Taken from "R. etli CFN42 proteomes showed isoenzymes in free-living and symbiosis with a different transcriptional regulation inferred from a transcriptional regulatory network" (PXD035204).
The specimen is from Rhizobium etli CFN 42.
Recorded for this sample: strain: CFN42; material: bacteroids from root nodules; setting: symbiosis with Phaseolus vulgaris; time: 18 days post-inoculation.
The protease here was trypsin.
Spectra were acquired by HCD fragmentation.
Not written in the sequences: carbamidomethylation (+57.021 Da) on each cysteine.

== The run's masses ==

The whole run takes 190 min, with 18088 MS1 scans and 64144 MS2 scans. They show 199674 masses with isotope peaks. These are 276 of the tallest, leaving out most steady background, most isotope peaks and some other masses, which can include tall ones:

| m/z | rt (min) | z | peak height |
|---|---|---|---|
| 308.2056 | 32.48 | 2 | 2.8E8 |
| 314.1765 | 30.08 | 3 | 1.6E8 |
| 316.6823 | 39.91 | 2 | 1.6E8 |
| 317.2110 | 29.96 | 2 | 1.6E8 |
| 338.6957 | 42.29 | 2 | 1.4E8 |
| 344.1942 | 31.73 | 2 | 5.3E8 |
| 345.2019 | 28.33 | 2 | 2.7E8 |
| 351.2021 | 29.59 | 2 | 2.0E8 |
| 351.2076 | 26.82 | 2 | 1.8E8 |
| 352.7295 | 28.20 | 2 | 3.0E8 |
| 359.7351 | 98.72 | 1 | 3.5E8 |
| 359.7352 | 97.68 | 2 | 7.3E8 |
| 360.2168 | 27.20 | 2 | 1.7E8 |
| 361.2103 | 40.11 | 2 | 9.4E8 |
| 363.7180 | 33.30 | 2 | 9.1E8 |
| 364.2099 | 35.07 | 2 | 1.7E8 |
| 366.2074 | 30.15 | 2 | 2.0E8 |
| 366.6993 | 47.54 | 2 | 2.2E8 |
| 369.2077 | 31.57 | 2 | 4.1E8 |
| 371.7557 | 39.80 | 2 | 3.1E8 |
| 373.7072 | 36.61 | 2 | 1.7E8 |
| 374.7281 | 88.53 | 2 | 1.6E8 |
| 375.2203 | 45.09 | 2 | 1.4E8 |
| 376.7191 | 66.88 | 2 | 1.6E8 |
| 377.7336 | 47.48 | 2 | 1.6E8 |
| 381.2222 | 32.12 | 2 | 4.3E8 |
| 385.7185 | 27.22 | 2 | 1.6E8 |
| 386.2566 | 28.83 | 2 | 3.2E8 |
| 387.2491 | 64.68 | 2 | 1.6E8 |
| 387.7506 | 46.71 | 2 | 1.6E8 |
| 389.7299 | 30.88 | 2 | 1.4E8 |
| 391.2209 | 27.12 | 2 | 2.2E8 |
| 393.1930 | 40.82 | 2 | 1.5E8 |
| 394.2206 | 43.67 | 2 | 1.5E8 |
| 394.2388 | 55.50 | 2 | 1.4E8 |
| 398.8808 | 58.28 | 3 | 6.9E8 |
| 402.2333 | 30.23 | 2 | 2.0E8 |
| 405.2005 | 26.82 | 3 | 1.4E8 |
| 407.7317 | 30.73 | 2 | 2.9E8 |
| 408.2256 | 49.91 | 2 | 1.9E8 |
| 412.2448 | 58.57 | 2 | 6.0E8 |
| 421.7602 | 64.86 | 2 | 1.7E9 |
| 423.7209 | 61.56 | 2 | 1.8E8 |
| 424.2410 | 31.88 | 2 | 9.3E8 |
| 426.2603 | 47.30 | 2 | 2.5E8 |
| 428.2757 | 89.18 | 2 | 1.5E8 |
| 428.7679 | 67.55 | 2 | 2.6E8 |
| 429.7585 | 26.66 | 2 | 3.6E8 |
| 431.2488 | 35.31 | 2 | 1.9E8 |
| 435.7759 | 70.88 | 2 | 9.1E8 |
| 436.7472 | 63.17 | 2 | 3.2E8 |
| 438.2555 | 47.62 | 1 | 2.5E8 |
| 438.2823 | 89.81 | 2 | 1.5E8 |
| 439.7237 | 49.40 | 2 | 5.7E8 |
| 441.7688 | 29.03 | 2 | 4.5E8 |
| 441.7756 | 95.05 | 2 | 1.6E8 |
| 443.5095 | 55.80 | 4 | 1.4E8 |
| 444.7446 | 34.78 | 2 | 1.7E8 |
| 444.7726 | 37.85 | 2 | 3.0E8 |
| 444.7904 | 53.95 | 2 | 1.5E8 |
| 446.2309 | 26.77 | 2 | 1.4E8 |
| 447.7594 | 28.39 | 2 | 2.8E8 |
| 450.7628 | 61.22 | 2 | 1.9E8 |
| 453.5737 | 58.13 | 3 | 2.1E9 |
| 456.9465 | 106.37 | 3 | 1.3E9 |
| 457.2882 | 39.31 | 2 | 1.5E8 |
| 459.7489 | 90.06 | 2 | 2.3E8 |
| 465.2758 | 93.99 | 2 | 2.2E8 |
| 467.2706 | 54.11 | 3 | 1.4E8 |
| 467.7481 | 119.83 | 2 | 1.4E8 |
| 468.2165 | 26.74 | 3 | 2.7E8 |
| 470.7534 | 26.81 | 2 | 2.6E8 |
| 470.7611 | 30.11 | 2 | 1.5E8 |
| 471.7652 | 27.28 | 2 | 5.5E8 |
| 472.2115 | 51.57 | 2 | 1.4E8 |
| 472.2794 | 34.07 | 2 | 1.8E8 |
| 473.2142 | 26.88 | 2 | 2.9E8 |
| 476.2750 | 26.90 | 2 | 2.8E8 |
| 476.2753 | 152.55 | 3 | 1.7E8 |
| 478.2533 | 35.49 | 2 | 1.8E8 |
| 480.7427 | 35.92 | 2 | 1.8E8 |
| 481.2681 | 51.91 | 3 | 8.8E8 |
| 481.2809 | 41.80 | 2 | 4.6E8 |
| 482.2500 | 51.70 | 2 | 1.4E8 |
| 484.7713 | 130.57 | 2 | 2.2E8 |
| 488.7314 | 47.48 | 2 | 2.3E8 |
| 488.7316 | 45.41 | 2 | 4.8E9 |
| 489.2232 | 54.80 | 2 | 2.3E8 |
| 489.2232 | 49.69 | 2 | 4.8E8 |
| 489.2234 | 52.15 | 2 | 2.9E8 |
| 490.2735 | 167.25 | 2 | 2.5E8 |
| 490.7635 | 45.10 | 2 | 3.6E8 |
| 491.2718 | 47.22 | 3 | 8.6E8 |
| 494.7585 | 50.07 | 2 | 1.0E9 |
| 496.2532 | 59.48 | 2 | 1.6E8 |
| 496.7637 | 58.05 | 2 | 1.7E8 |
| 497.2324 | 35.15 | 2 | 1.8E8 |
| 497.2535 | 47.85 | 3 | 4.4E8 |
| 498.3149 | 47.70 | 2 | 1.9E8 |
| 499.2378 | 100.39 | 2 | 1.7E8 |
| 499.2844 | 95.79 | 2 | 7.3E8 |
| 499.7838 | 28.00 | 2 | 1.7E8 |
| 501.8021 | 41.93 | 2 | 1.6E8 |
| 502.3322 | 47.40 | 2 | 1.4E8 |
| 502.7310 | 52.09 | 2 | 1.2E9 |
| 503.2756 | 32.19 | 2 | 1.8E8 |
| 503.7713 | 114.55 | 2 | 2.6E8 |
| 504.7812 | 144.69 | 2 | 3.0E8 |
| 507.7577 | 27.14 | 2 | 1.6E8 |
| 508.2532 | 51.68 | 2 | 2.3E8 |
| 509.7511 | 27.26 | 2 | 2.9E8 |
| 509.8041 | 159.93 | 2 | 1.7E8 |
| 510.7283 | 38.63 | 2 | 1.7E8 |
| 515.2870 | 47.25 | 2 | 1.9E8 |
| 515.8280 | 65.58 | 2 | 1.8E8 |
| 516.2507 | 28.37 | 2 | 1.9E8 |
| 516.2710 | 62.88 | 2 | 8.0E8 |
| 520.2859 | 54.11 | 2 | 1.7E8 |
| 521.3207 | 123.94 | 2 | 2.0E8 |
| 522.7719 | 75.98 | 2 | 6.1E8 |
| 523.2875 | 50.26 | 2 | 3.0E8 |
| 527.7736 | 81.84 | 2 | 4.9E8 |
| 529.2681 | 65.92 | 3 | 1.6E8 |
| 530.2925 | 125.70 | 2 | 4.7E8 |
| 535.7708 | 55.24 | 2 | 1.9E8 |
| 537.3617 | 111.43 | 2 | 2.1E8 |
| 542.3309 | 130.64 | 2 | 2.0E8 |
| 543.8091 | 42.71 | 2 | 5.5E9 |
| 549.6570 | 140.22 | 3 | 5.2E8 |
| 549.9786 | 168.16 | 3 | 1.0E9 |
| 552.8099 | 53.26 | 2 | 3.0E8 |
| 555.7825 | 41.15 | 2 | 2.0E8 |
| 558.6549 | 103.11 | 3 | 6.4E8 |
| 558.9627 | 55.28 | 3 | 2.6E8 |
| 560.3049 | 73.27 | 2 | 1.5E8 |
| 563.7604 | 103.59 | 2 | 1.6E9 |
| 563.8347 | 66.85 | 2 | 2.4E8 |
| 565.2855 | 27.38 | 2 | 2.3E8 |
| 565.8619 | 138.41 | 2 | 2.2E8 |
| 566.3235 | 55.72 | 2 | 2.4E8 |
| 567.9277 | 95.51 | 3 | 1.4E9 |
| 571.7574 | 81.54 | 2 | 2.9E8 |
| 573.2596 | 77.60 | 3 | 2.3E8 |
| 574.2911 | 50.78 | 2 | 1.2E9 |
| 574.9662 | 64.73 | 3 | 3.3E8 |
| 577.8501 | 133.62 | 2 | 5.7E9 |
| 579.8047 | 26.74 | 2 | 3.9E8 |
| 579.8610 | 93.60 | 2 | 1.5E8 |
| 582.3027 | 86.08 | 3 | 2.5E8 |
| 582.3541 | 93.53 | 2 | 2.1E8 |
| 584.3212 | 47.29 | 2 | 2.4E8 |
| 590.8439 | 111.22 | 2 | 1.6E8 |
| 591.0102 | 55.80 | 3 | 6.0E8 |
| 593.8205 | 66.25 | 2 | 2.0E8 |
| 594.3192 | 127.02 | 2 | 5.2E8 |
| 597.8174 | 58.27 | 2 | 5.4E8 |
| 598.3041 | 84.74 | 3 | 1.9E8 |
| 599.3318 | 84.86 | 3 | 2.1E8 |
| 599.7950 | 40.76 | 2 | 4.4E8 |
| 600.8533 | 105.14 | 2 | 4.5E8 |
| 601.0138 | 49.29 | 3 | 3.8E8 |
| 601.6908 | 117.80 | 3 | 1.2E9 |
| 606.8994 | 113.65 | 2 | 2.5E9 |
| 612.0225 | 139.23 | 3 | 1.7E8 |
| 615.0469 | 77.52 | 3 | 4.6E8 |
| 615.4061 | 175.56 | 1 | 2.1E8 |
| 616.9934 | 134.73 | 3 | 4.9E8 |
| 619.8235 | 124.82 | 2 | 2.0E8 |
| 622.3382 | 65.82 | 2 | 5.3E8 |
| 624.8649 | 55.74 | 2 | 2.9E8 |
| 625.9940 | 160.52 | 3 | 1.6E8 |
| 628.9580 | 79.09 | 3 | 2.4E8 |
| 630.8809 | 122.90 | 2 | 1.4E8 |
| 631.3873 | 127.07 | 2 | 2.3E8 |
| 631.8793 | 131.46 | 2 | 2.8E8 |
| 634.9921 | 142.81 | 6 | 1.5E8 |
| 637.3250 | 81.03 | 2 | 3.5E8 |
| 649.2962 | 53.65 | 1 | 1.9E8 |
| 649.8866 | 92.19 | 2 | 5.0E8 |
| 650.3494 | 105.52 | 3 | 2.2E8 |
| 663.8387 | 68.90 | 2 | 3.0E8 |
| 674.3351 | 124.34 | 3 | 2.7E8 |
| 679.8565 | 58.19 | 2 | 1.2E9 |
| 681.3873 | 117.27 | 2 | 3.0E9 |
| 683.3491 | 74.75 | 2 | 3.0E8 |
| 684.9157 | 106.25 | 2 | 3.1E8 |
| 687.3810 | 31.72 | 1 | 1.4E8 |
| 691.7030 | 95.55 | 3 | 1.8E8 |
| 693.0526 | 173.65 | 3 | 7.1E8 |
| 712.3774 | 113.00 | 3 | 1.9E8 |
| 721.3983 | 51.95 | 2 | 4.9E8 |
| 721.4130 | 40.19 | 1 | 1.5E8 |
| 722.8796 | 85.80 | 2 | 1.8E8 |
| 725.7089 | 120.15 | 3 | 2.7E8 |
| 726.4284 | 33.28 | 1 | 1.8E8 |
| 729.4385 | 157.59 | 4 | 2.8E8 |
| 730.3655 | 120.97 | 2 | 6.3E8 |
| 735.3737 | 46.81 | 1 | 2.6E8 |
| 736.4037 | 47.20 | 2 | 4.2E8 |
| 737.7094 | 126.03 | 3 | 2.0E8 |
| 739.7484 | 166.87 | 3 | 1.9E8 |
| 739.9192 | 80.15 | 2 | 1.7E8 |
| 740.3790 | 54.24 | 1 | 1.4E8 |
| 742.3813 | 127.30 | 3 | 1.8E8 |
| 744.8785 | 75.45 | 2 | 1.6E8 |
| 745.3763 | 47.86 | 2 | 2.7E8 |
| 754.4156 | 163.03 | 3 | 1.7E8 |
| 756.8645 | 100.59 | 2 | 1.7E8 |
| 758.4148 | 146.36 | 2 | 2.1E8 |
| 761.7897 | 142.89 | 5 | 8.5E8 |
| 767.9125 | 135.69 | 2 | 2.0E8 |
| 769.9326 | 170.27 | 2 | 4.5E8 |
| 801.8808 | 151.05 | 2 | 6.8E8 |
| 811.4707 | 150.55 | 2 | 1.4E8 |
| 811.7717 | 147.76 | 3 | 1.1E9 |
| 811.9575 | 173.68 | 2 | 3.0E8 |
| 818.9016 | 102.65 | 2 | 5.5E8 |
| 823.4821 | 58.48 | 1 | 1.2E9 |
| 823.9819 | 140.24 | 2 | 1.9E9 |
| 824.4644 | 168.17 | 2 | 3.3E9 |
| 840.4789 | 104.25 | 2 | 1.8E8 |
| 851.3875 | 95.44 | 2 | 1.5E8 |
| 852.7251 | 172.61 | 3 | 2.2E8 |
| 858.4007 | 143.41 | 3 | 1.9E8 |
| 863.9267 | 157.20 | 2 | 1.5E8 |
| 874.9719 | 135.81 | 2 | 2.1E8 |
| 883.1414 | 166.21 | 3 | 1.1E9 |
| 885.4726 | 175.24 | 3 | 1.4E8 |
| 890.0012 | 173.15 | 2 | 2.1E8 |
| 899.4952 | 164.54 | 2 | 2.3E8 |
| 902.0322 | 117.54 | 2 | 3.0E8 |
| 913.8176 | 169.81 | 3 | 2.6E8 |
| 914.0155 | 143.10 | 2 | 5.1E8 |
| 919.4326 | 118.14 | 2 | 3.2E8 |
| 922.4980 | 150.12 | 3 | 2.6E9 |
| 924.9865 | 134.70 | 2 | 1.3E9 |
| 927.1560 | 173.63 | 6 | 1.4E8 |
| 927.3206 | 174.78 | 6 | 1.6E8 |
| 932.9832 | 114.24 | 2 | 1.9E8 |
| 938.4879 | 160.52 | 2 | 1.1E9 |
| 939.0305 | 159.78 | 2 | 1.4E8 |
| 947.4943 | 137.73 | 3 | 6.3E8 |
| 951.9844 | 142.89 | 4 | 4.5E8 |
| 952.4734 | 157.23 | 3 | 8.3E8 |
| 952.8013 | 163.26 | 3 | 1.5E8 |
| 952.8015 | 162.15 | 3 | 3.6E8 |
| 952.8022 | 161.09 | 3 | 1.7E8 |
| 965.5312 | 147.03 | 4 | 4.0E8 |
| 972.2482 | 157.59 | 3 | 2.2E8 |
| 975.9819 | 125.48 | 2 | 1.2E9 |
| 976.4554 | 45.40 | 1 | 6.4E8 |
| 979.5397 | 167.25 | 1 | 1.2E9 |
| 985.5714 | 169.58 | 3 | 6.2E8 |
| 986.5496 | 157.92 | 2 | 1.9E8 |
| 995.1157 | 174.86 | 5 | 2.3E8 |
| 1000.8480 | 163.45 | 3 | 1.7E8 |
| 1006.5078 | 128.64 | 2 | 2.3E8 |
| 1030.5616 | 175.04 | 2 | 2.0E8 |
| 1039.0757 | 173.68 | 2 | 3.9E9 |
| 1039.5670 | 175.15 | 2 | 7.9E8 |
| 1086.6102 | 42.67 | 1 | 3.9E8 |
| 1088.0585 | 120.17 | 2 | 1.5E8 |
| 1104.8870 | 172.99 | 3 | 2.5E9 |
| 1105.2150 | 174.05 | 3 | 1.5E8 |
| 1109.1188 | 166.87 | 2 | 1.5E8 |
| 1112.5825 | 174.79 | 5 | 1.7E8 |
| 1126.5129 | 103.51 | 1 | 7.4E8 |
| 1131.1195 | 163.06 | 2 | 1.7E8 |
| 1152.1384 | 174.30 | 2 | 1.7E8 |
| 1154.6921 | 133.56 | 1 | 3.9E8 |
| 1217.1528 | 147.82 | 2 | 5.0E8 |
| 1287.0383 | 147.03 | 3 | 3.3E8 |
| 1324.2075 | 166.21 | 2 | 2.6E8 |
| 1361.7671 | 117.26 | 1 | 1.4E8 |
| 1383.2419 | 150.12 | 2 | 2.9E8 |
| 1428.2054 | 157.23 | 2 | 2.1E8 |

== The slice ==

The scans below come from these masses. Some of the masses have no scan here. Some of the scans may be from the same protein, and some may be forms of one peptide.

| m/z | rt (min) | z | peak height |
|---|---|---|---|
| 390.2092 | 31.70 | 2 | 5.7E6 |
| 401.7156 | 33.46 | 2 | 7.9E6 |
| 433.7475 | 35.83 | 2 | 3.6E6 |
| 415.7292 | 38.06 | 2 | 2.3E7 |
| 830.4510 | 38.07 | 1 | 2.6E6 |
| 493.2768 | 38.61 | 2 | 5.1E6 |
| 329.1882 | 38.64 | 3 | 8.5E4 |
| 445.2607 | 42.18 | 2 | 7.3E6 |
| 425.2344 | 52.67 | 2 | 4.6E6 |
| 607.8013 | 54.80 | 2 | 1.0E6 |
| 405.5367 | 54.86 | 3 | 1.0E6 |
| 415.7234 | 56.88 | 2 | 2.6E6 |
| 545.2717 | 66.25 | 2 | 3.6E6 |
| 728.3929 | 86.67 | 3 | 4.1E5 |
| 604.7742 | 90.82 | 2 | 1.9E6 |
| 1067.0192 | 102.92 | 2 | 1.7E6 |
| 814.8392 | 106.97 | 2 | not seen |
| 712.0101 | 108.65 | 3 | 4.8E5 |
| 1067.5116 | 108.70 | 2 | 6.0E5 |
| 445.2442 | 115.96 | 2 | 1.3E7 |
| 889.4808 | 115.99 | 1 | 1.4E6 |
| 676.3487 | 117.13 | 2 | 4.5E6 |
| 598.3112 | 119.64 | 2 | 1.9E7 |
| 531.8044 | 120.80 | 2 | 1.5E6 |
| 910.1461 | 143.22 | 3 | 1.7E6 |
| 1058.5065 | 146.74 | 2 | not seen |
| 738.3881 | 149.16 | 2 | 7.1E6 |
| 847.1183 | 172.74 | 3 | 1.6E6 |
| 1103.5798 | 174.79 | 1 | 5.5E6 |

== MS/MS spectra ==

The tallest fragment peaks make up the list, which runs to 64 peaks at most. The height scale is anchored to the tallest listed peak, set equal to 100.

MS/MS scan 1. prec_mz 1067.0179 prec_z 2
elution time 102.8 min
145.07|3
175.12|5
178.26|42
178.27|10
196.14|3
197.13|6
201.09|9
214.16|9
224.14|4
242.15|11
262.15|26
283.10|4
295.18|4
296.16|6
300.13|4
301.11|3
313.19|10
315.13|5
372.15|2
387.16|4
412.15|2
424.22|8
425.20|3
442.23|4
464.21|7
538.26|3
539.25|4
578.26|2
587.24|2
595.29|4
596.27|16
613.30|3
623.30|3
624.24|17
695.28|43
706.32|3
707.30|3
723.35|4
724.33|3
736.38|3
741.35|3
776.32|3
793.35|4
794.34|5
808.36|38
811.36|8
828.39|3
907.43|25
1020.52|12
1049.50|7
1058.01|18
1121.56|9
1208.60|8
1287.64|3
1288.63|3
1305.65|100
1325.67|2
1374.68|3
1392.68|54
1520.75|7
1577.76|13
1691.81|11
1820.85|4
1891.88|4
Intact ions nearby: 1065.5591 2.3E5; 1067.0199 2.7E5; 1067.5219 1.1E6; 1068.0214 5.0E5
Fragment annotation: 175.12 y1 +R | 262.15 y2 +S | 464.21 y4 +SD | 624.24 y5 +C | 695.28 y6 +A | 808.36 y7 +I | 907.43 y8 +V | 1020.52 y9 +L | 1121.56 y10 +T | 1208.60 y11 +S | 1305.65 y12 +P | 1392.68 y13 +S | 1520.75 y14 +Q | 1577.76 y15 +G | 1691.81 y16 +N | 1820.85 y17 +E | 1891.88 y18 +A | 242.15 b2 +QL | 313.19 b3 +A | 442.23 b4 +E | 613.30 b6 +NG | 741.35 b7 +Q | 828.39 b8 +S | 1325.67 b13 | 1287.64 y12-H2O | 1288.63 y12-NH3 | 1374.68 y13-H2O | 224.14 b2-H2O | 295.18 b3-H2O | 296.16 b3-NH3 | 424.22 b4-H2O | 425.20 b4-NH3 | 538.26 b5-H2O | 539.25 b5-NH3 | 595.29 b6-H2O | 596.27 b6-NH3 | 723.35 b7-H2O | 724.33 b7-NH3 | 811.36 b8-NH3 | 214.16 a2 | 1058.01 prec-H2O++ | 201.09 internal AE | 283.10 internal ENG-H2O | 300.13 internal NGQ | 301.11 internal ENG | 315.13 internal AEN | 372.15 internal AENG | 387.16 internal NGQS
Peptide: QLAENGQSPSTLVIACSDSR, probability 99%
From: Carbonic anhydrase (cynT, Q2K2U0)

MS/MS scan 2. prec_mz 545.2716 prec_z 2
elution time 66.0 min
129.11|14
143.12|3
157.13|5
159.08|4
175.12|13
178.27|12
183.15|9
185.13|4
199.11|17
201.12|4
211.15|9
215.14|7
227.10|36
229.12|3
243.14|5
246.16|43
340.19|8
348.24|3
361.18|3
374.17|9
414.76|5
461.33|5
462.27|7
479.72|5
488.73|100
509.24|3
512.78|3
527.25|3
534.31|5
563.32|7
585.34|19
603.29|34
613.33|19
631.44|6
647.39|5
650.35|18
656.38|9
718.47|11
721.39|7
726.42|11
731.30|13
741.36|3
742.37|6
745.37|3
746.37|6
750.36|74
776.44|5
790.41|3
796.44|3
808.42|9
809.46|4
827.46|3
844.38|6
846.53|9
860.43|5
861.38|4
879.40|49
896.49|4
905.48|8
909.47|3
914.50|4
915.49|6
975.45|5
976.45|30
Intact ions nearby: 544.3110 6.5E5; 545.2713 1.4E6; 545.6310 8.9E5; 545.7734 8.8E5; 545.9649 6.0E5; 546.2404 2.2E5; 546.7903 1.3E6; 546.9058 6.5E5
Fragment annotation: 175.12 y1 +R | 246.16 y2 +A | 361.18 y3 +D | 603.29 y6 +GGQ | 750.36 y7 +F | 879.40 y8 +E | 976.45 y9 +P | 488.73 y9++ | 211.15 b2 +IP | 340.19 b3 +E | 844.38 b8 | 479.72 y9-H2O++ | 183.15 a2 | 199.11 internal PE-CO | 227.10 internal PE | 374.17 internal PEF
Peptide: IPEFGGQDAR, probability 99%
From: Ferredoxin oxidase protein (RHE_PD00292, Q8KLH4)

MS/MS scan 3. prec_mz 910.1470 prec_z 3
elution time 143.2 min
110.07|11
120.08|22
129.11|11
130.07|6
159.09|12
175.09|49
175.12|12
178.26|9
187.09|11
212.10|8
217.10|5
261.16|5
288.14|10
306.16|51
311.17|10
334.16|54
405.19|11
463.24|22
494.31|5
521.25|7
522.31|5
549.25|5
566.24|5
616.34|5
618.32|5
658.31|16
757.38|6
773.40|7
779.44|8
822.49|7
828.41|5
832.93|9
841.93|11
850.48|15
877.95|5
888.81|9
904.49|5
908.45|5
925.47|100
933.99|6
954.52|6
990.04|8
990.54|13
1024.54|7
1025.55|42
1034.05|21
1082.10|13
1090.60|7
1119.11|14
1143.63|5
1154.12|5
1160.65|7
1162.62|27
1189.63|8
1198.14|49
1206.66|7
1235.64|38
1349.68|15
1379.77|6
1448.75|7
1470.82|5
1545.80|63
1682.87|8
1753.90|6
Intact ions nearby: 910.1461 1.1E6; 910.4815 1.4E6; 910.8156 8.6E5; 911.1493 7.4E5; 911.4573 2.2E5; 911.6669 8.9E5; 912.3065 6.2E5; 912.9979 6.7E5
Fragment annotation: 175.12 y1 +R | 521.25 y4 +MNT | 658.31 y5 +H | 757.38 y6 +V | 828.41 y7 +A | 925.47 y8 +P | 463.24 y8++ | 1024.54 y9 +V | 1235.64 y11 +PN | 618.32 y11++ | 1349.68 y12 +N | 1448.75 y13 +V | 1545.80 y14 +P | 773.40 y14++ | 1682.87 y15 +H | 841.93 y15++ | 1753.90 y16 +A | 933.99 y17++ +I | 990.54 y18++ +L | 1034.05 y19++ +S | 1090.60 y20++ +I | 1119.11 y21++ +G | 1162.62 y22++ +S | 1198.14 y23++ +A | 334.16 b2 +FW | 405.19 b3 +A | 549.25 b5 +SG | 908.45 y8-NH3 | 832.93 y15-H2O++ | 1154.12 y22-NH3++ | 1189.63 y23-NH3++ | 306.16 a2 | 212.10 internal NP | 311.17 internal PVN | 110.07 Imm-H | 120.08 Imm-F | 159.09 Imm-W
Peptide: FWASGISLIAHPVNPNVPAVHMNTR, probability 99%
From: Oxygen-dependent coproporphyrinogen-III oxidase (hemF, Q2K5S3)

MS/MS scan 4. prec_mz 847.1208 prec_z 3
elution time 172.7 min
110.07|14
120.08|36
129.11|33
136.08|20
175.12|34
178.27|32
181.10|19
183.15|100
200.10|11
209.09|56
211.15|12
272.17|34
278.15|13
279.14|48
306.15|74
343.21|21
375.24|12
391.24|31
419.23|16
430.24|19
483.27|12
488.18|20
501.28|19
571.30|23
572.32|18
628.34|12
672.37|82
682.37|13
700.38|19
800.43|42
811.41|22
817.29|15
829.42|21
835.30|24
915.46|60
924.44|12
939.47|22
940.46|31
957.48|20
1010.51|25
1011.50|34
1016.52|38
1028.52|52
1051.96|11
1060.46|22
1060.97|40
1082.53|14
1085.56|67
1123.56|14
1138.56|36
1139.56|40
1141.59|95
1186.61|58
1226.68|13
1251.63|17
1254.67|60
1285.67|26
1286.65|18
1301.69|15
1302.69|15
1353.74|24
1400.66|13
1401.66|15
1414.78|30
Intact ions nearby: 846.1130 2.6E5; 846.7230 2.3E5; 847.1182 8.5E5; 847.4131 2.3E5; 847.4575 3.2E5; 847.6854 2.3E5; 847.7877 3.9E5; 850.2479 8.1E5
Fragment annotation: 175.12 y1 +R | 375.24 y3 +TV | 672.37 y6 +PAE | 800.43 y7 +Q | 915.46 y8 +D | 1085.56 y10 +GL | 1186.61 y11 +T | 1141.59 b10 | 571.30 b10++ | 1254.67 b11 +I | 1353.74 b12 +V | 1226.68 a11
Peptide: DMLSWRPAAIIVTGLDQPAETVR, probability 99%
From: Probable transcriptional regulator protein, LacI family (RHE_PF00087, Q2JZK6)

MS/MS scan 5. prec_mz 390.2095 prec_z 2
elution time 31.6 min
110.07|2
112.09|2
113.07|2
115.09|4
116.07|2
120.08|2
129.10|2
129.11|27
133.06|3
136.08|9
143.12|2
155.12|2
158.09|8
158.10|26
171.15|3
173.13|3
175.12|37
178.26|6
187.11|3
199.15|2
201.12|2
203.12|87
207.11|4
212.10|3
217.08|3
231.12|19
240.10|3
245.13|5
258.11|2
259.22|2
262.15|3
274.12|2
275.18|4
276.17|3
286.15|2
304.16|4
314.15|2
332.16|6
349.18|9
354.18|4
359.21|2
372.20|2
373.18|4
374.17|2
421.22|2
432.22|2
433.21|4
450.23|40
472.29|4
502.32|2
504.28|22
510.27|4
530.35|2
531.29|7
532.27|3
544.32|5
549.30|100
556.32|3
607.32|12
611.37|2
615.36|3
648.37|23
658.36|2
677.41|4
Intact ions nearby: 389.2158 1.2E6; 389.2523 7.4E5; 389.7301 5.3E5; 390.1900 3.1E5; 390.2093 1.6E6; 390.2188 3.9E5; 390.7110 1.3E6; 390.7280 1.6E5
Fragment annotation: 175.12 y1 +R | 262.15 y2 +S | 349.18 y3 +S | 450.23 y4 +T | 549.30 y5 +V | 648.37 y6 +V | 231.12 b2 +MV | 158.09 y1-NH3 | 245.13 y2-NH3 | 332.16 y3-NH3 | 432.22 y4-H2O | 433.21 y4-NH3 | 531.29 y5-H2O | 532.27 y5-NH3 | 203.12 a2 | 171.15 internal VV-CO | 173.13 internal VT-CO | 199.15 internal VV | 201.12 internal VT | 112.09 Imm-R-NH3
Peptide: MVVTSSR, probability 99%
From: Oxygen-dependent coproporphyrinogen-III oxidase (hemF, Q2K5S3)

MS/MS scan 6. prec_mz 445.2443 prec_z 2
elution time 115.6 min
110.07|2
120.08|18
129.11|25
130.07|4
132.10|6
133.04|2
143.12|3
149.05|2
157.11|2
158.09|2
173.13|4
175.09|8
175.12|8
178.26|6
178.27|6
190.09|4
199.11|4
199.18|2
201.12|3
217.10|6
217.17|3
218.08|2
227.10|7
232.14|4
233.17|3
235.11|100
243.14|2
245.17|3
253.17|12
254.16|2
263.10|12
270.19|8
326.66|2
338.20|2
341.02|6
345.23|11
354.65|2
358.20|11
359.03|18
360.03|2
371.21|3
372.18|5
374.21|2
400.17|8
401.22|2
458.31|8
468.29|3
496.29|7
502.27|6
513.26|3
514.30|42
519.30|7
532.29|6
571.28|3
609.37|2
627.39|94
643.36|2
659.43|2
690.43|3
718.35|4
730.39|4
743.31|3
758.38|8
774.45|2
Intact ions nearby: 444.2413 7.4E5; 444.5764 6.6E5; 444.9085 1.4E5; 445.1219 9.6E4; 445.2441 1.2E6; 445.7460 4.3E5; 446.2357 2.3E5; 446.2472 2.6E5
Fragment annotation: 132.10 y1 +I | 358.20 y3 +PE | 514.30 y4 +R | 627.39 y5 +I | 774.45 y6 +F | 263.10 b2 +DF | 532.29 b4 +IR | 758.38 b6 +PE | 243.14 y2-H2O | 496.29 y4-H2O | 609.37 y5-H2O | 235.11 a2 | 730.39 a6 | 199.11 internal PE-CO | 227.10 internal PE | 254.16 internal RP | 270.19 internal IR | 120.08 Imm-F
Peptide: DFIRPEI, probability 99%
From: Carbonic anhydrase (cynT, Q2K2U0)

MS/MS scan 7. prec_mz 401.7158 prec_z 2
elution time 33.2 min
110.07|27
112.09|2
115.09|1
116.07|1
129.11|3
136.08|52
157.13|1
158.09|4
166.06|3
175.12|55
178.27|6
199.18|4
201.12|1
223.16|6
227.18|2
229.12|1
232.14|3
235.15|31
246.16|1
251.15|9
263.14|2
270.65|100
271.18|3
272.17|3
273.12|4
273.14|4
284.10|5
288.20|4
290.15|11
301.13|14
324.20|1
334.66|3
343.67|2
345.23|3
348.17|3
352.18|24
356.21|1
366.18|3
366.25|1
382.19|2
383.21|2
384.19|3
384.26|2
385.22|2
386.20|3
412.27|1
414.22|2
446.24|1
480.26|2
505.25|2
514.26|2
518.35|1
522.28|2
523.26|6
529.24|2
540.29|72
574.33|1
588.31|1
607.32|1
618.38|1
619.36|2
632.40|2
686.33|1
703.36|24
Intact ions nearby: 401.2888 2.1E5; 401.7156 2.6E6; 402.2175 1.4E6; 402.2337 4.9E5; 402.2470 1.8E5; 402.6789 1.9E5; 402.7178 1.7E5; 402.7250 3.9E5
Fragment annotation: none
Peptide: no reliable match

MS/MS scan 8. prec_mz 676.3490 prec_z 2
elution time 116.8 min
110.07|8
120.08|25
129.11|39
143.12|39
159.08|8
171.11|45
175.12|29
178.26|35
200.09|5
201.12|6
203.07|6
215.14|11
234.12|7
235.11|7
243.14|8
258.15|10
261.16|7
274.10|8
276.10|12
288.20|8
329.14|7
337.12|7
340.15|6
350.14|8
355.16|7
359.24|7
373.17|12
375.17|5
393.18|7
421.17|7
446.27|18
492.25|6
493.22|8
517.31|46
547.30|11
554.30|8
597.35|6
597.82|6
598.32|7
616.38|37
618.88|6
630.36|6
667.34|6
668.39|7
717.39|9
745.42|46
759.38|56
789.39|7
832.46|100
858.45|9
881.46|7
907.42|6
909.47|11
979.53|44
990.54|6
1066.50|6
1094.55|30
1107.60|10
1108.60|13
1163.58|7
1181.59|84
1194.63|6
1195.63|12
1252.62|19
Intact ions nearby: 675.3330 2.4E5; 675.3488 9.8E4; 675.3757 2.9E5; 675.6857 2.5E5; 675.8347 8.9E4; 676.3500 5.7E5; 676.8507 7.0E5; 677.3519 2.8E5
Fragment annotation: 175.12 y1 +R | 288.20 y2 +I | 359.24 y3 +A | 446.27 y4 +S | 517.31 y5 +A | 616.38 y6 +V | 745.42 y7 +E | 832.46 y8 +S | 979.53 y9 +F | 1094.55 y10 +D | 1181.59 y11 +S | 1252.62 y12 +A | 171.11 b2 +VA | 258.15 b3 +S | 373.17 b4 +D | 1163.58 y11-H2O | 355.16 b4-H2O | 143.12 a2 | 667.34 prec-H2O++ | 159.08 internal AS | 203.07 internal SD | 235.11 internal FS | 274.10 internal ASD | 350.14 internal SDF | 421.17 internal ASDF | 120.08 Imm-F
Peptide: VASDFSEVASAIR, probability 99%
From: CpaC pilus assembly Q protein (pilQ, Q2K0U6)

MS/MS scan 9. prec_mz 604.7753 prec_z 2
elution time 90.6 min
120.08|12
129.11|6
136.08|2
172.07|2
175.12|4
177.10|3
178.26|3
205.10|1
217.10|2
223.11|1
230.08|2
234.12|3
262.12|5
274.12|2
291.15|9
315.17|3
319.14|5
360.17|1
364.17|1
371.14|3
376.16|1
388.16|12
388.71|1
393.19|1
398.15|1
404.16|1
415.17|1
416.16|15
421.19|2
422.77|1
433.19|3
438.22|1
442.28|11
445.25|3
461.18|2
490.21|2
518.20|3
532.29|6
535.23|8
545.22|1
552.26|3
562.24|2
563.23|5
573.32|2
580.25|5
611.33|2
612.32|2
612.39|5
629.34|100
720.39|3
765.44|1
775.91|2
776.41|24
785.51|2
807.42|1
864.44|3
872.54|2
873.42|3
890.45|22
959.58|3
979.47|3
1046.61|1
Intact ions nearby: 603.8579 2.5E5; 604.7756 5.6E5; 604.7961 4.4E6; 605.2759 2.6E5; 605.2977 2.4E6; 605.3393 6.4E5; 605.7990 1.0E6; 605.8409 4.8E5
Fragment annotation: 175.12 y1 +R | 442.28 y4 +PAV | 573.32 y5 +M | 720.39 y6 +F | 807.42 y7 +S | 864.44 y8 +G | 979.47 y9 +D | 230.08 b2 +ND | 120.08 Imm-F
Peptide: NDDGSFMPAVR, probability 90%
From: Ferredoxin oxidase protein (RHE_PD00292, Q8KLH4)
Likely co-fragmented peptide: GGGFNFPSGGGVR, charge 2, m/z 604.80; its peaks: 172.07 b3 | 319.14 b4 | 433.19 b5 | 445.25 y5 | 532.29 y6 | 580.25 b6 | 629.34 y7 | 776.41 y8 | 890.45 y9

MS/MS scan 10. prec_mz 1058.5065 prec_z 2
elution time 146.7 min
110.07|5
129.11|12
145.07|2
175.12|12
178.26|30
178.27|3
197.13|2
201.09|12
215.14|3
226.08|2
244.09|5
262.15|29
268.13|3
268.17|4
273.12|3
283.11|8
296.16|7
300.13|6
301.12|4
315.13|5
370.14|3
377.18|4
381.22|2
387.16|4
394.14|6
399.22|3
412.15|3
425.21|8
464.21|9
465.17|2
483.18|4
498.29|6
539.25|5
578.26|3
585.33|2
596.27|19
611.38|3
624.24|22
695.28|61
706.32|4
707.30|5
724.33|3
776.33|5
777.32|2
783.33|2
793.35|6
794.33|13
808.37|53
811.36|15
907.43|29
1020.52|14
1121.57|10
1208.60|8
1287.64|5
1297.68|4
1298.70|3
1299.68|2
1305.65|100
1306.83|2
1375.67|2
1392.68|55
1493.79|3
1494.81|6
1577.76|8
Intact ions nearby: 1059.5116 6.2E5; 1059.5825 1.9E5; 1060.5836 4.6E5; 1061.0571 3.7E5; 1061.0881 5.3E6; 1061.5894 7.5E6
Compared with scan 1, the neutral mass is about 17.02 Da lighter. The peaks in common include scan 1's y7, y8, y9, y10, y11, y12, y13 and y15. Shifted by that mass: that scan's b3 to 296.16, b4 to 425.21, b6 to 596.27, b7 to 724.33, b8 to 811.36.
Fragment annotation: 175.12 y1 +R | 262.15 y2 +S | 377.18 y3 +D | 464.21 y4 +S | 624.24 y5 +C | 695.28 y6 +A | 808.37 y7 +I | 907.43 y8 +V | 1020.52 y9 +L | 1121.57 y10 +T | 1208.60 y11 +S | 1305.65 y12 +P | 1392.68 y13 +S | 1577.76 y15 +GQ | 296.16 b3 +[-17.0265]-QLA | 425.21 b4 +E | 539.25 b5 +N | 596.27 b6 +G | 724.33 b7 +Q | 811.36 b8 +S | 1287.64 y12-H2O | 578.26 b6-H2O | 706.32 b7-H2O | 707.30 b7-NH3 | 793.35 b8-H2O | 794.33 b8-NH3 | 197.13 a2 | 268.17 a3 | 201.09 internal AE | 215.14 internal TL | 226.08 internal EN-H2O | 244.09 internal EN | 273.12 internal GQS | 283.11 internal ENG-H2O | 300.13 internal NGQ | 301.12 internal ENG | 315.13 internal AEN | 387.16 internal NGQS | 399.22 internal PSTL | 498.29 internal PSTLV | 611.38 internal PSTLVI
Peptide: [-17.0265]-QLAENGQSPSTLVIACSDSR, probability 99%
From: Carbonic anhydrase (cynT, Q2K2U0)

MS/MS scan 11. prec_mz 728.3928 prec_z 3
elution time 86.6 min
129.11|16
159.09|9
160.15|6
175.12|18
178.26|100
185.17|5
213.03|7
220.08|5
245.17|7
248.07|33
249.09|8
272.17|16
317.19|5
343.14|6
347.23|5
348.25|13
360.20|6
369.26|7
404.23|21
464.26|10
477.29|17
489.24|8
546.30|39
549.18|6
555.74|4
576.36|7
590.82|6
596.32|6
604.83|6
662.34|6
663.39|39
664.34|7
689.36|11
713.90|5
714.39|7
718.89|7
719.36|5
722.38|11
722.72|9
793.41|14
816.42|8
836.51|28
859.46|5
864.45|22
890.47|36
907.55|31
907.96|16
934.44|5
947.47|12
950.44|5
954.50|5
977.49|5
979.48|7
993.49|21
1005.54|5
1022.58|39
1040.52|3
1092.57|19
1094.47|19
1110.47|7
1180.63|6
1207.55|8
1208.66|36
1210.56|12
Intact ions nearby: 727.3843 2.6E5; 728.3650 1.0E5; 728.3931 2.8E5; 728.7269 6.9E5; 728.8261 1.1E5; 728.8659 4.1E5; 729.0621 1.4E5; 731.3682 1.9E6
Fragment annotation: 175.12 y1 +R | 404.23 y3 +QT | 816.42 y7 | 979.48 y8 +Y | 1092.57 y9 +L | 907.96 y16++ | 369.26 b3 +IVR | 347.23 b6++ +PAR | 546.30 b10++ | 890.47 b16++ | 954.50 b17++ +Q | 977.49 y17-NH3++ | 718.89 b13-H2O++ | 185.17 a2 | 722.72 prec-NH3+++
Peptide: IVRPARPGEDLYSPLDQTR, probability 90%
From: CpaC pilus assembly Q protein (pilQ, Q2K0U6)

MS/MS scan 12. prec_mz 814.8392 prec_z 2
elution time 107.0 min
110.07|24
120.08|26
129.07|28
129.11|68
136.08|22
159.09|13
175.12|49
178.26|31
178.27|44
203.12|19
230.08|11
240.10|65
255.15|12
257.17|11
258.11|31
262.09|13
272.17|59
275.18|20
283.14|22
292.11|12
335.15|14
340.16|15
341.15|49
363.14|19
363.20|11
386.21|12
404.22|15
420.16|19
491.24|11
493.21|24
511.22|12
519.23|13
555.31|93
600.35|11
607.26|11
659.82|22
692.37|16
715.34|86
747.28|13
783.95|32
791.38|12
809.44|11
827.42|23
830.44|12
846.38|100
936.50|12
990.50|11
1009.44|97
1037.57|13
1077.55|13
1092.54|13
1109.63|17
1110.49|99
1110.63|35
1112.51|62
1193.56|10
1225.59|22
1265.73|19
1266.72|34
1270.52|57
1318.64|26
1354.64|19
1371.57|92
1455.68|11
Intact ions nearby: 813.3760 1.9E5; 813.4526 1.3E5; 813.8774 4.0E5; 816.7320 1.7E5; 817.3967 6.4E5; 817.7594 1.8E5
Fragment annotation: 175.12 y1 +R | 272.17 y2 +P | 555.31 y4 +PW | 715.34 y5 +C | 846.38 y6 +M | 1009.44 y7 +Y | 1110.49 y8 +T | 1270.52 y9 +C | 1371.57 y10 +T | 258.11 b2 +EQ | 255.15 y2-NH3 | 240.10 b2-H2O | 341.15 b3-H2O | 262.09 internal TC | 136.08 Imm-Y | 159.09 Imm-W
Peptide: EQTCTYMCPWPR, probability 99%
From: Ferredoxin oxidase protein (RHE_PD00292, Q8KLH4)

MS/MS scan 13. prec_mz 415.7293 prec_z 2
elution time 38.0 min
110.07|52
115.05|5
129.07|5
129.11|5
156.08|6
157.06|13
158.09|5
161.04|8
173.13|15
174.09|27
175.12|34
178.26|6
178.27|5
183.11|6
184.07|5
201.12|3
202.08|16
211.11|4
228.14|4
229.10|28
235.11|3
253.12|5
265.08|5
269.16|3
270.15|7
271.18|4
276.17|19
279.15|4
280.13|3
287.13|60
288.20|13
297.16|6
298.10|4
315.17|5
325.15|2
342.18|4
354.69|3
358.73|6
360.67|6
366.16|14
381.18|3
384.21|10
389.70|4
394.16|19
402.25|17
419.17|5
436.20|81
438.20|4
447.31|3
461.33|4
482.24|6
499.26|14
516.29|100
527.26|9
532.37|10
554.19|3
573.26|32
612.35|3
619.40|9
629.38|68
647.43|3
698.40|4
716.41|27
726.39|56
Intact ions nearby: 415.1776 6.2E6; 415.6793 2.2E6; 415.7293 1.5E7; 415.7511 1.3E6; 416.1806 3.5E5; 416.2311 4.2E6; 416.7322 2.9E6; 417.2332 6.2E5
Fragment annotation: 175.12 y1 +R | 288.20 y2 +L | 402.25 y3 +N | 516.29 y4 +N | 629.38 y5 +L | 716.41 y6 +S | 202.08 b2 +NS | 315.17 b3 +L | 158.09 y1-NH3 | 271.18 y2-NH3 | 499.26 y4-NH3 | 612.35 y5-NH3 | 698.40 y6-H2O | 184.07 b2-H2O | 297.16 b3-H2O | 174.09 a2 | 342.18 internal LNN
Peptide: NSLNNLR, probability 99%
From: Carbonic anhydrase (cynT, Q2K2U0)

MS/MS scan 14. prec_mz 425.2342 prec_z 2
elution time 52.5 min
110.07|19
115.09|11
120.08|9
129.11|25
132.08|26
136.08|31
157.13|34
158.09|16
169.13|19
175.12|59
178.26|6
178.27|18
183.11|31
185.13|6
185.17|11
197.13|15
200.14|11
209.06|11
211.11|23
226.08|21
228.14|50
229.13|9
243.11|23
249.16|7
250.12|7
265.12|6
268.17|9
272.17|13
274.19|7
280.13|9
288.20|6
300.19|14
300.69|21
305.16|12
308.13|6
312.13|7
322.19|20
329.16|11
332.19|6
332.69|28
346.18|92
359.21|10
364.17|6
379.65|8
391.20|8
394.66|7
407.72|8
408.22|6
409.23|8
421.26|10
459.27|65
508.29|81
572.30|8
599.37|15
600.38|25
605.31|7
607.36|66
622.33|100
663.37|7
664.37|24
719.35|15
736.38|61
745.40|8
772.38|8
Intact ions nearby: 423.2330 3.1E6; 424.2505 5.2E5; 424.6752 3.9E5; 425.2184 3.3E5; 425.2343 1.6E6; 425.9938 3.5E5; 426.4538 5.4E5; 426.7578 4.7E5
Fragment annotation: 175.12 y1 +R | 346.18 y3 +GN | 459.27 y4 +L | 622.33 y5 +Y | 736.38 y6 +N | 228.14 b2 +LN | 391.20 b3 +Y | 158.09 y1-NH3 | 329.16 y3-NH3 | 605.31 y5-NH3 | 719.35 y6-NH3 | 211.11 b2-NH3 | 200.14 a2 | 136.08 Imm-Y
Peptide: LNYLGNR, probability 90%
From: Probable transcriptional regulator protein, LacI family (RHE_PF00087, Q2JZK6)

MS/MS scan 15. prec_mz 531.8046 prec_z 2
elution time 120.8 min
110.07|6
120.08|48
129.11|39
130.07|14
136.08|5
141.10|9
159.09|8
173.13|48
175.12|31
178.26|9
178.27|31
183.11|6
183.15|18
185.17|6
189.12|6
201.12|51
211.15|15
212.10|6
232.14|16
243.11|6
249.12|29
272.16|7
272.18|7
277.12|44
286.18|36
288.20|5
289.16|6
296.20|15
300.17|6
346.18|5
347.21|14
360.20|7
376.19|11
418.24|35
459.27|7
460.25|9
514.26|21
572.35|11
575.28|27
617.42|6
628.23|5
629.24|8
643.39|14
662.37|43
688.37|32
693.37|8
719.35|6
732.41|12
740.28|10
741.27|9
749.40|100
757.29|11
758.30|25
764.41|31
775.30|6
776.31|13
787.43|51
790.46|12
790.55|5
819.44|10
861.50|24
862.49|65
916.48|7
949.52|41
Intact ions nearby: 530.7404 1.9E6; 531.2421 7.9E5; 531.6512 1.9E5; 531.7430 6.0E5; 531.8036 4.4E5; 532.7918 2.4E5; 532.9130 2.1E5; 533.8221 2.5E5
Fragment annotation: 175.12 y1 +R | 347.21 y3 +AT | 418.24 y4 +A | 662.37 y6 +ML | 749.40 y7 +S | 862.49 y8 +L | 949.52 y9 +S | 201.12 b2 +LS | 787.43 b8 | 183.11 b2-H2O | 296.20 b3-H2O | 173.13 a2
Peptide: LSLSMLAATR, probability 99%
From: Probable transcriptional regulator protein, LacI family (RHE_PF00087, Q2JZK6)
Likely co-fragmented peptide: SIAFALVAGGR, charge 2, m/z 531.31; its peaks: 232.14 y2 | 272.16 b3 | 289.16 y3 | 360.20 y4 | 459.27 y5 | 572.35 y6 | 643.39 y7 | 790.46 y8 | 861.50 y9

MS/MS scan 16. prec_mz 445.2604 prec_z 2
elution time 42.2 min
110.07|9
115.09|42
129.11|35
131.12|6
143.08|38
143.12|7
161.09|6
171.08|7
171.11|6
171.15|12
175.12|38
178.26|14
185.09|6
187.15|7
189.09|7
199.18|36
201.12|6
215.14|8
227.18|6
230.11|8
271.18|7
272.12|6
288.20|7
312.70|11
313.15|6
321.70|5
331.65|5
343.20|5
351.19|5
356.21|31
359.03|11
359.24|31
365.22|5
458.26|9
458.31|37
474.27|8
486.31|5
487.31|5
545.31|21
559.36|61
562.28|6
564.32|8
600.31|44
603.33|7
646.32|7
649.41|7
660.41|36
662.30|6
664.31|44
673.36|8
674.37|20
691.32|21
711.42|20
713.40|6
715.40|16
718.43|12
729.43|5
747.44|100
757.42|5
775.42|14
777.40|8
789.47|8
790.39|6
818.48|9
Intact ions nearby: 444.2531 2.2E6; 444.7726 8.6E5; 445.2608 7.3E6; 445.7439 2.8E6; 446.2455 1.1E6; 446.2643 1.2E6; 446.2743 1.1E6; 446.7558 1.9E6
Fragment annotation: 175.12 y1 +R | 288.20 y2 +L | 359.24 y3 +A | 458.31 y4 +V | 559.36 y5 +T | 660.41 y6 +T | 747.44 y7 +S | 818.48 y8 +A | 143.08 b2 +AA | 230.11 b3 +S | 715.40 b8 | 271.18 y2-NH3 | 321.70 y6-H2O++ | 729.43 y7-H2O | 365.22 y7-H2O++ | 313.15 b4-H2O | 115.09 a2 | 143.12 internal VA-CO | 161.09 internal ST-CO | 171.08 internal ST-H2O | 171.11 internal VA | 189.09 internal ST | 201.12 internal TV
Peptide: AASTTVALR, probability 99%
From: CpaC pilus assembly Q protein (pilQ, Q2K0U6)

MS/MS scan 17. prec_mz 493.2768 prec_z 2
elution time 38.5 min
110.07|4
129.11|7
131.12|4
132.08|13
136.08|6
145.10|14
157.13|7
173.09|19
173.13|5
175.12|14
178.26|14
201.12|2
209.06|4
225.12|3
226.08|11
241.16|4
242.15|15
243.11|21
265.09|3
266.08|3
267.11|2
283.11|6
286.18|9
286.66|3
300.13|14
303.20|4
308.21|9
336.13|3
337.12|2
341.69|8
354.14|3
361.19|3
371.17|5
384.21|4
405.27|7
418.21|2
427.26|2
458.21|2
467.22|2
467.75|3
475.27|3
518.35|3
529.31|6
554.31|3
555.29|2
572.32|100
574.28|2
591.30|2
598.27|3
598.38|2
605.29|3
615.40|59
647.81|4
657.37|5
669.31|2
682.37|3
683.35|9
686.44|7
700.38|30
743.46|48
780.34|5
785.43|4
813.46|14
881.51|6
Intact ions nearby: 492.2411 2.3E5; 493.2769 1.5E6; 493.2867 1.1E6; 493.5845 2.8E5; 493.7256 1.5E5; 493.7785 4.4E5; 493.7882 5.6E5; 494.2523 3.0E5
Fragment annotation: 175.12 y1 +R | 475.27 y4 +SNV | 572.32 y5 +P | 286.66 y5++ | 700.38 y6 +Q | 813.46 y7 +I | 173.09 b2 +TA | 286.18 b3 +I | 554.31 y5-H2O | 555.29 y5-NH3 | 682.37 y6-H2O | 683.35 y6-NH3 | 341.69 y6-H2O++ | 145.10 a2
Peptide: TAIQPSNVR, probability 99%
From: Ferredoxin oxidase protein (RHE_PD00292, Q8KLH4)

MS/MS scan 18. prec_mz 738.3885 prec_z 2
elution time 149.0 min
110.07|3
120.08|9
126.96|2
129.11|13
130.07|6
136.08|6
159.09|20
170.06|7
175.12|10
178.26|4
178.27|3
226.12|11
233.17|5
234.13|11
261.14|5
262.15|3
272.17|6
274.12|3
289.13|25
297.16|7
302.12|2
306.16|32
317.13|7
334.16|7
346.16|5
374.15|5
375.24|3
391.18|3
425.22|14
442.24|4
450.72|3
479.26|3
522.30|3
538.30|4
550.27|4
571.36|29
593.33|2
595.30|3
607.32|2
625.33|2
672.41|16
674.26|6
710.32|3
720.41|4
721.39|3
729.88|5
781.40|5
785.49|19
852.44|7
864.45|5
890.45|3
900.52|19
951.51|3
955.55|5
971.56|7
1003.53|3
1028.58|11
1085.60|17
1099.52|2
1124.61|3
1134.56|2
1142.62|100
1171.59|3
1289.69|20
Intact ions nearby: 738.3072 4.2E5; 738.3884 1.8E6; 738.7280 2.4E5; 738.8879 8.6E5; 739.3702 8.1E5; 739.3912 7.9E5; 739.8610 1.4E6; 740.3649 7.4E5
Fragment annotation: 175.12 y1 +R | 262.15 y2 +S | 375.24 y3 +L | 571.36 y5 +PV | 672.41 y6 +T | 785.49 y7 +L | 900.52 y8 +D | 971.56 y9 +A | 1028.58 y10 +G | 1085.60 y11 +G | 1142.62 y12 +G | 1289.69 y13 +F | 334.16 b2 +WF | 391.18 b3 +G | 1124.61 y12-H2O | 306.16 a2 | 729.88 prec-NH3++ | 120.08 Imm-F | 159.09 Imm-W
Peptide: WFGGGADLTPVLSR, probability 99%
From: Oxygen-dependent coproporphyrinogen-III oxidase (hemF, Q2K5S3)

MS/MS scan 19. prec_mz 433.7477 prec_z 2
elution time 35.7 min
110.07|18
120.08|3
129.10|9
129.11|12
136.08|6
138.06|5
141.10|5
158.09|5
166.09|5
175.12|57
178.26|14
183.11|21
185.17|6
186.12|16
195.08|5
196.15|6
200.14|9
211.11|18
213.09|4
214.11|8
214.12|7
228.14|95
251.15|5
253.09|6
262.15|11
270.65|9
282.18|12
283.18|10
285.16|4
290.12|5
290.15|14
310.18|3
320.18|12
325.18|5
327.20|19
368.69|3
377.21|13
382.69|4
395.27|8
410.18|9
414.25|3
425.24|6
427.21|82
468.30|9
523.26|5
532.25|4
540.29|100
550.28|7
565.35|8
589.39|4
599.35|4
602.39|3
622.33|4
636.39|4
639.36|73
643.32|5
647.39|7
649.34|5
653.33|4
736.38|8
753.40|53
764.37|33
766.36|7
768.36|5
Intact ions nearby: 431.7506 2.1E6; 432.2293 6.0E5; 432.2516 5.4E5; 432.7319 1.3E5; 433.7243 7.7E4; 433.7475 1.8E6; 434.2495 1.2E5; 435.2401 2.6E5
Fragment annotation: 175.12 y1 +R | 290.15 y2 +D | 427.21 y3 +H | 540.29 y4 +I | 270.65 y4++ | 639.36 y5 +V | 320.18 y5++ | 753.40 y6 +N | 377.21 y6++ | 228.14 b2 +LN | 327.20 b3 +V | 158.09 y1-NH3 | 410.18 y3-NH3 | 523.26 y4-NH3 | 622.33 y5-NH3 | 736.38 y6-NH3 | 368.69 y6-NH3++ | 211.11 b2-NH3 | 310.18 b3-NH3 | 200.14 a2 | 425.24 prec-NH3++ | 186.12 internal NV-CO | 214.12 internal NV | 251.15 internal IH | 253.09 internal HD | 110.07 Imm-H
Peptide: LNVIHDR, probability 99%
From: Ferredoxin oxidase protein (RHE_PD00292, Q8KLH4)

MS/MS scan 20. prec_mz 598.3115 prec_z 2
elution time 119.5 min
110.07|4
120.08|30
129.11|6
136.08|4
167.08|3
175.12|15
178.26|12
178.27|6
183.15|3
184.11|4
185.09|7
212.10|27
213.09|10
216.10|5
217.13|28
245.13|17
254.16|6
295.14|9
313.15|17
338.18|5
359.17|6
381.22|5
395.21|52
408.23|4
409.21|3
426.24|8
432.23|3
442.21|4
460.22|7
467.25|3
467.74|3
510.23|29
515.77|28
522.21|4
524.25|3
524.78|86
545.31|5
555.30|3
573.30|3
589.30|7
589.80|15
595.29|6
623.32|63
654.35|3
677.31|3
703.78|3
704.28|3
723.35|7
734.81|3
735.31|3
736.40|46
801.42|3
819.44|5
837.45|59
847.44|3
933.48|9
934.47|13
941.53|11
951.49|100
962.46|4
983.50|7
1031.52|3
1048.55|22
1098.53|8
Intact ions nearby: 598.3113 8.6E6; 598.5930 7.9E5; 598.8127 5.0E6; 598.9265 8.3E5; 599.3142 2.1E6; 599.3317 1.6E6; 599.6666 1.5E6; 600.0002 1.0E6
Fragment annotation: 175.12 y1 +R | 338.18 y2 +Y | 395.21 y3 +G | 510.23 y4 +D | 623.32 y5 +L | 736.40 y6 +L | 837.45 y7 +T | 951.49 y8 +N | 1048.55 y9 +P | 524.78 y9++ | 245.13 b2 +FP | 359.17 b3 +N | 460.22 b4 +T | 573.30 b5 +L | 801.42 b7 +LD | 819.44 y7-H2O | 933.48 y8-H2O | 934.47 y8-NH3 | 467.25 y8-H2O++ | 1031.52 y9-NH3 | 515.77 y9-H2O++ | 442.21 b4-H2O | 555.30 b5-H2O | 217.13 a2 | 432.23 a4 | 545.31 a5 | 589.30 prec-H2O++ | 589.80 prec-NH3++ | 184.11 internal PN-CO | 212.10 internal PN | 216.10 internal NT | 295.14 internal PNT-H2O | 313.15 internal PNT | 426.24 internal PNTL | 654.35 internal PNTLLD | 120.08 Imm-F | 136.08 Imm-Y | 467.74 y8-H2O++ isotope
Peptide: FPNTLLDGYR, probability 99%
From: Carbonic anhydrase (cynT, Q2K2U0)

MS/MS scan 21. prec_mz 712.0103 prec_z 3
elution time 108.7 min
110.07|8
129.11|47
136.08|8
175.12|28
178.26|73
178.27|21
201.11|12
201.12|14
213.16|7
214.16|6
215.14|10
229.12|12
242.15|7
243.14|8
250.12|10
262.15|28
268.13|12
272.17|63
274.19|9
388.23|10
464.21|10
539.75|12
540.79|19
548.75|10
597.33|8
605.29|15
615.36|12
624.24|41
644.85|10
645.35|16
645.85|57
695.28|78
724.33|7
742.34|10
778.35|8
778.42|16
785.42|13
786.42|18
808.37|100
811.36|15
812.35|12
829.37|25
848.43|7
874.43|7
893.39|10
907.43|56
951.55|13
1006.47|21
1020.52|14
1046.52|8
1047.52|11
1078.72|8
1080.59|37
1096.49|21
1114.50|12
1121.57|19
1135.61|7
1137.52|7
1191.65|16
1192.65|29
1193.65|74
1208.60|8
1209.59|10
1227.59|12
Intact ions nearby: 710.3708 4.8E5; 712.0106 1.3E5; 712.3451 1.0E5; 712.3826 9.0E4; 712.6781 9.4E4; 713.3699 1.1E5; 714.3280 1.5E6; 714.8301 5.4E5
Compared with scan 1, this peptide measures about 0.99 Da heavier. Shared peaks include scan 1's y4, y5, y6, y7, y8, y9, y10 and y11. Shifted by that mass: that scan's b7 to 742.34, b8 to 829.37.
Fragment annotation: 175.12 y1 +R | 262.15 y2 +S | 464.21 y4 +SD | 624.24 y5 +C | 695.28 y6 +A | 808.37 y7 +I | 907.43 y8 +V | 1020.52 y9 +L | 1121.57 y10 +T | 1208.60 y11 +S | 242.15 b2 +QL | 742.34 b7 | 829.37 b8 +S | 1114.50 b11 +PST | 1227.59 b12 +L | 724.33 b7-H2O | 811.36 b8-H2O | 812.35 b8-NH3 | 1096.49 b11-H2O | 1209.59 b12-H2O | 214.16 a2
Peptide: QLAEN[+0.9840]GQSPSTLVIACSDSR, probability 85%; alternatively QLAENGQ[+0.9840]SPSTLVIACSDSR, probability 5%
From: Carbonic anhydrase (cynT, Q2K2U0)

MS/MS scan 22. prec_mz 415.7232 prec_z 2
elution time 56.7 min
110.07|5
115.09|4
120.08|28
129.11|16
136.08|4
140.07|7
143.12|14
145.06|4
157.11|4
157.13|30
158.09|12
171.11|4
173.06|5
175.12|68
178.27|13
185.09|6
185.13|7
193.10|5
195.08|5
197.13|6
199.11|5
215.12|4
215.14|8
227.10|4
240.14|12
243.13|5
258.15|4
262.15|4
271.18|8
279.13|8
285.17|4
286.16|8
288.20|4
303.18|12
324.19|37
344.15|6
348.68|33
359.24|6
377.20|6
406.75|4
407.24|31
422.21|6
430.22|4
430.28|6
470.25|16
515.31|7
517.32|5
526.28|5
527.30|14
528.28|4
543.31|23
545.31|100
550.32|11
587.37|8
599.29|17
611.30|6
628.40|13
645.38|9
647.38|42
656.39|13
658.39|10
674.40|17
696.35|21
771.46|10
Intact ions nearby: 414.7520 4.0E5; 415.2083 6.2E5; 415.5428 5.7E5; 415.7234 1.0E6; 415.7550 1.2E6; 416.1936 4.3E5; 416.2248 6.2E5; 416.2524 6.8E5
Fragment annotation: 175.12 y1 +R | 303.18 y2 +Q | 545.31 y4 +EL | 658.39 y5 +I | 173.06 b2 +DG | 157.11 y1-H2O | 158.09 y1-NH3 | 285.17 y2-H2O | 286.16 y2-NH3 | 527.30 y4-H2O | 528.28 y4-NH3 | 145.06 a2 | 258.15 a3
Peptide: DGIELQR, probability 50%
From: CpaC pilus assembly Q protein (pilQ, Q2K0U6), if the peptide is right

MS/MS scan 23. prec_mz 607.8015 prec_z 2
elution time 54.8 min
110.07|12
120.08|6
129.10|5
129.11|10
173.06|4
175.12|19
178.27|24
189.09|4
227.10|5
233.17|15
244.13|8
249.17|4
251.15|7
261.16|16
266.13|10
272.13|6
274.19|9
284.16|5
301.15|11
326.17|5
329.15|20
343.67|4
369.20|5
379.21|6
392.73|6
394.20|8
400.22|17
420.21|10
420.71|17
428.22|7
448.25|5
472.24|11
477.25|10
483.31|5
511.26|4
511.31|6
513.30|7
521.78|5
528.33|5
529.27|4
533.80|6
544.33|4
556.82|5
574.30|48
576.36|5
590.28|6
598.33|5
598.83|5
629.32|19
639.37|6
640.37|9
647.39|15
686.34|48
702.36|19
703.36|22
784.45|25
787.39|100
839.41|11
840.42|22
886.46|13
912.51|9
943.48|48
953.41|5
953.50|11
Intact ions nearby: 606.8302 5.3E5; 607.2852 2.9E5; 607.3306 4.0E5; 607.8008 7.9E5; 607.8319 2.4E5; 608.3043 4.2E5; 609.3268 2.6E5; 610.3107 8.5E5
Fragment annotation: 175.12 y1 +R | 369.20 y3 +GH | 629.32 y5 +PY | 686.34 y6 +G | 343.67 y6++ | 787.39 y7 +T | 394.20 y7++ | 886.46 y8 +V | 943.48 y9 +G | 472.24 y9++ | 521.78 y10++ +V | 173.06 b2 +N[+0.9840]G | 272.13 b3 +V | 329.15 b4 +G | 428.22 b5 +V | 529.27 b6 +T | 511.26 b6-H2O | 244.13 a3 | 301.15 a4 | 400.22 a5 | 110.07 Imm-H
Peptide: N[+0.9840]GVGVTGPYGHR, probability 98%
From: CpaC pilus assembly Q protein (pilQ, Q2K0U6)

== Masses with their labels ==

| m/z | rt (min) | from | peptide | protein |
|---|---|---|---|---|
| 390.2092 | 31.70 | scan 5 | MVVTSSR | hemF |
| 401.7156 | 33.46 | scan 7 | unknown | - |
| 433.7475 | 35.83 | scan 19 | LNVIHDR | Ferredoxin oxidase protein (Q8KLH4) |
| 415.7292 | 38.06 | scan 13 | NSLNNLR | cynT |
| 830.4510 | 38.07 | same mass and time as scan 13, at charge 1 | NSLNNLR | cynT |
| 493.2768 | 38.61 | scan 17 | TAIQPSNVR | Ferredoxin oxidase protein (Q8KLH4) |
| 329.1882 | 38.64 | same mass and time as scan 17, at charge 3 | TAIQPSNVR | Ferredoxin oxidase protein (Q8KLH4) |
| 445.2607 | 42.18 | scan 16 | AASTTVALR | pilQ |
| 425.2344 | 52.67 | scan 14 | LNYLGNR | Probable transcriptional regulator protein, LacI family (Q2JZK6) |
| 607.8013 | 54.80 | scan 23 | N[+0.9840]GVGVTGPYGHR | pilQ |
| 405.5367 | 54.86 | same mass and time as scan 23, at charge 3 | N[+0.9840]GVGVTGPYGHR | pilQ |
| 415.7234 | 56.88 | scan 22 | DGIELQR (uncertain) | pilQ, if the peptide is right |
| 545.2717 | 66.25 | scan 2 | IPEFGGQDAR | Ferredoxin oxidase protein (Q8KLH4) |
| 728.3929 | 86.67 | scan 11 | IVRPARPGEDLYSPLDQTR | pilQ |
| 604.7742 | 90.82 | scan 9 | NDDGSFMPAVR | Ferredoxin oxidase protein (Q8KLH4) |
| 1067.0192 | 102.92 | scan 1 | QLAENGQSPSTLVIACSDSR | cynT |
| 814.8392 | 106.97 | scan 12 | EQTCTYMCPWPR | Ferredoxin oxidase protein (Q8KLH4) |
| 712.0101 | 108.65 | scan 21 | QLAEN[+0.9840]GQSPSTLVIACSDSR (site uncertain) | cynT |
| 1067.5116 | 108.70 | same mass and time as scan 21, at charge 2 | QLAEN[+0.9840]GQSPSTLVIACSDSR (site uncertain) | cynT |
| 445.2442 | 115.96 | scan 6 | DFIRPEI | cynT |
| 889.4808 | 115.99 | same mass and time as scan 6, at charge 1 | DFIRPEI | cynT |
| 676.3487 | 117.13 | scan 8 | VASDFSEVASAIR | pilQ |
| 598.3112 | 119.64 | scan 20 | FPNTLLDGYR | cynT |
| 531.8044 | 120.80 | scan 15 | LSLSMLAATR | Probable transcriptional regulator protein, LacI family (Q2JZK6) |
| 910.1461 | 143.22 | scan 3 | FWASGISLIAHPVNPNVPAVHMNTR | hemF |
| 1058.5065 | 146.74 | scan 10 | [-17.0265]-QLAENGQSPSTLVIACSDSR | cynT |
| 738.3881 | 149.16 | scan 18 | WFGGGADLTPVLSR | hemF |
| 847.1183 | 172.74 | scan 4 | DMLSWRPAAIIVTGLDQPAETVR | Probable transcriptional regulator protein, LacI family (Q2JZK6) |
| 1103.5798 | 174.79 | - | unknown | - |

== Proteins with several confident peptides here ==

- Scans 1, 6, 10, 13, 20 and 21: 4 peptides of Carbonic anhydrase (cynT, Q2K2U0). These scans cover residues 4-13, 29-48, 164-170 and 207-213 of its 213 residues.
- Scans 2, 9, 12, 17 and 19: 5 peptides of Ferredoxin oxidase protein (RHE_PD00292, Q8KLH4). These scans cover residues 230-241, 348-367, 405-411 and 455-464 of its 524 residues.
- Scans 3, 5 and 18: 3 peptides of Oxygen-dependent coproporphyrinogen-III oxidase (hemF, Q2K5S3). These scans cover residues 111-156 of its 303 residues.
- Scans 4, 14 and 15: 3 peptides of Probable transcriptional regulator protein, LacI family (RHE_PF00087, Q2JZK6). These scans cover residues 28-34, 95-117 and 213-222 of its 315 residues.
- Scans 8, 11, 16 and 23: 4 peptides of CpaC pilus assembly Q protein (pilQ, Q2K0U6). These scans cover residues 117-129, 364-372, 427-445 and 470-481 of its 495 residues. Scan 22 may belong here too.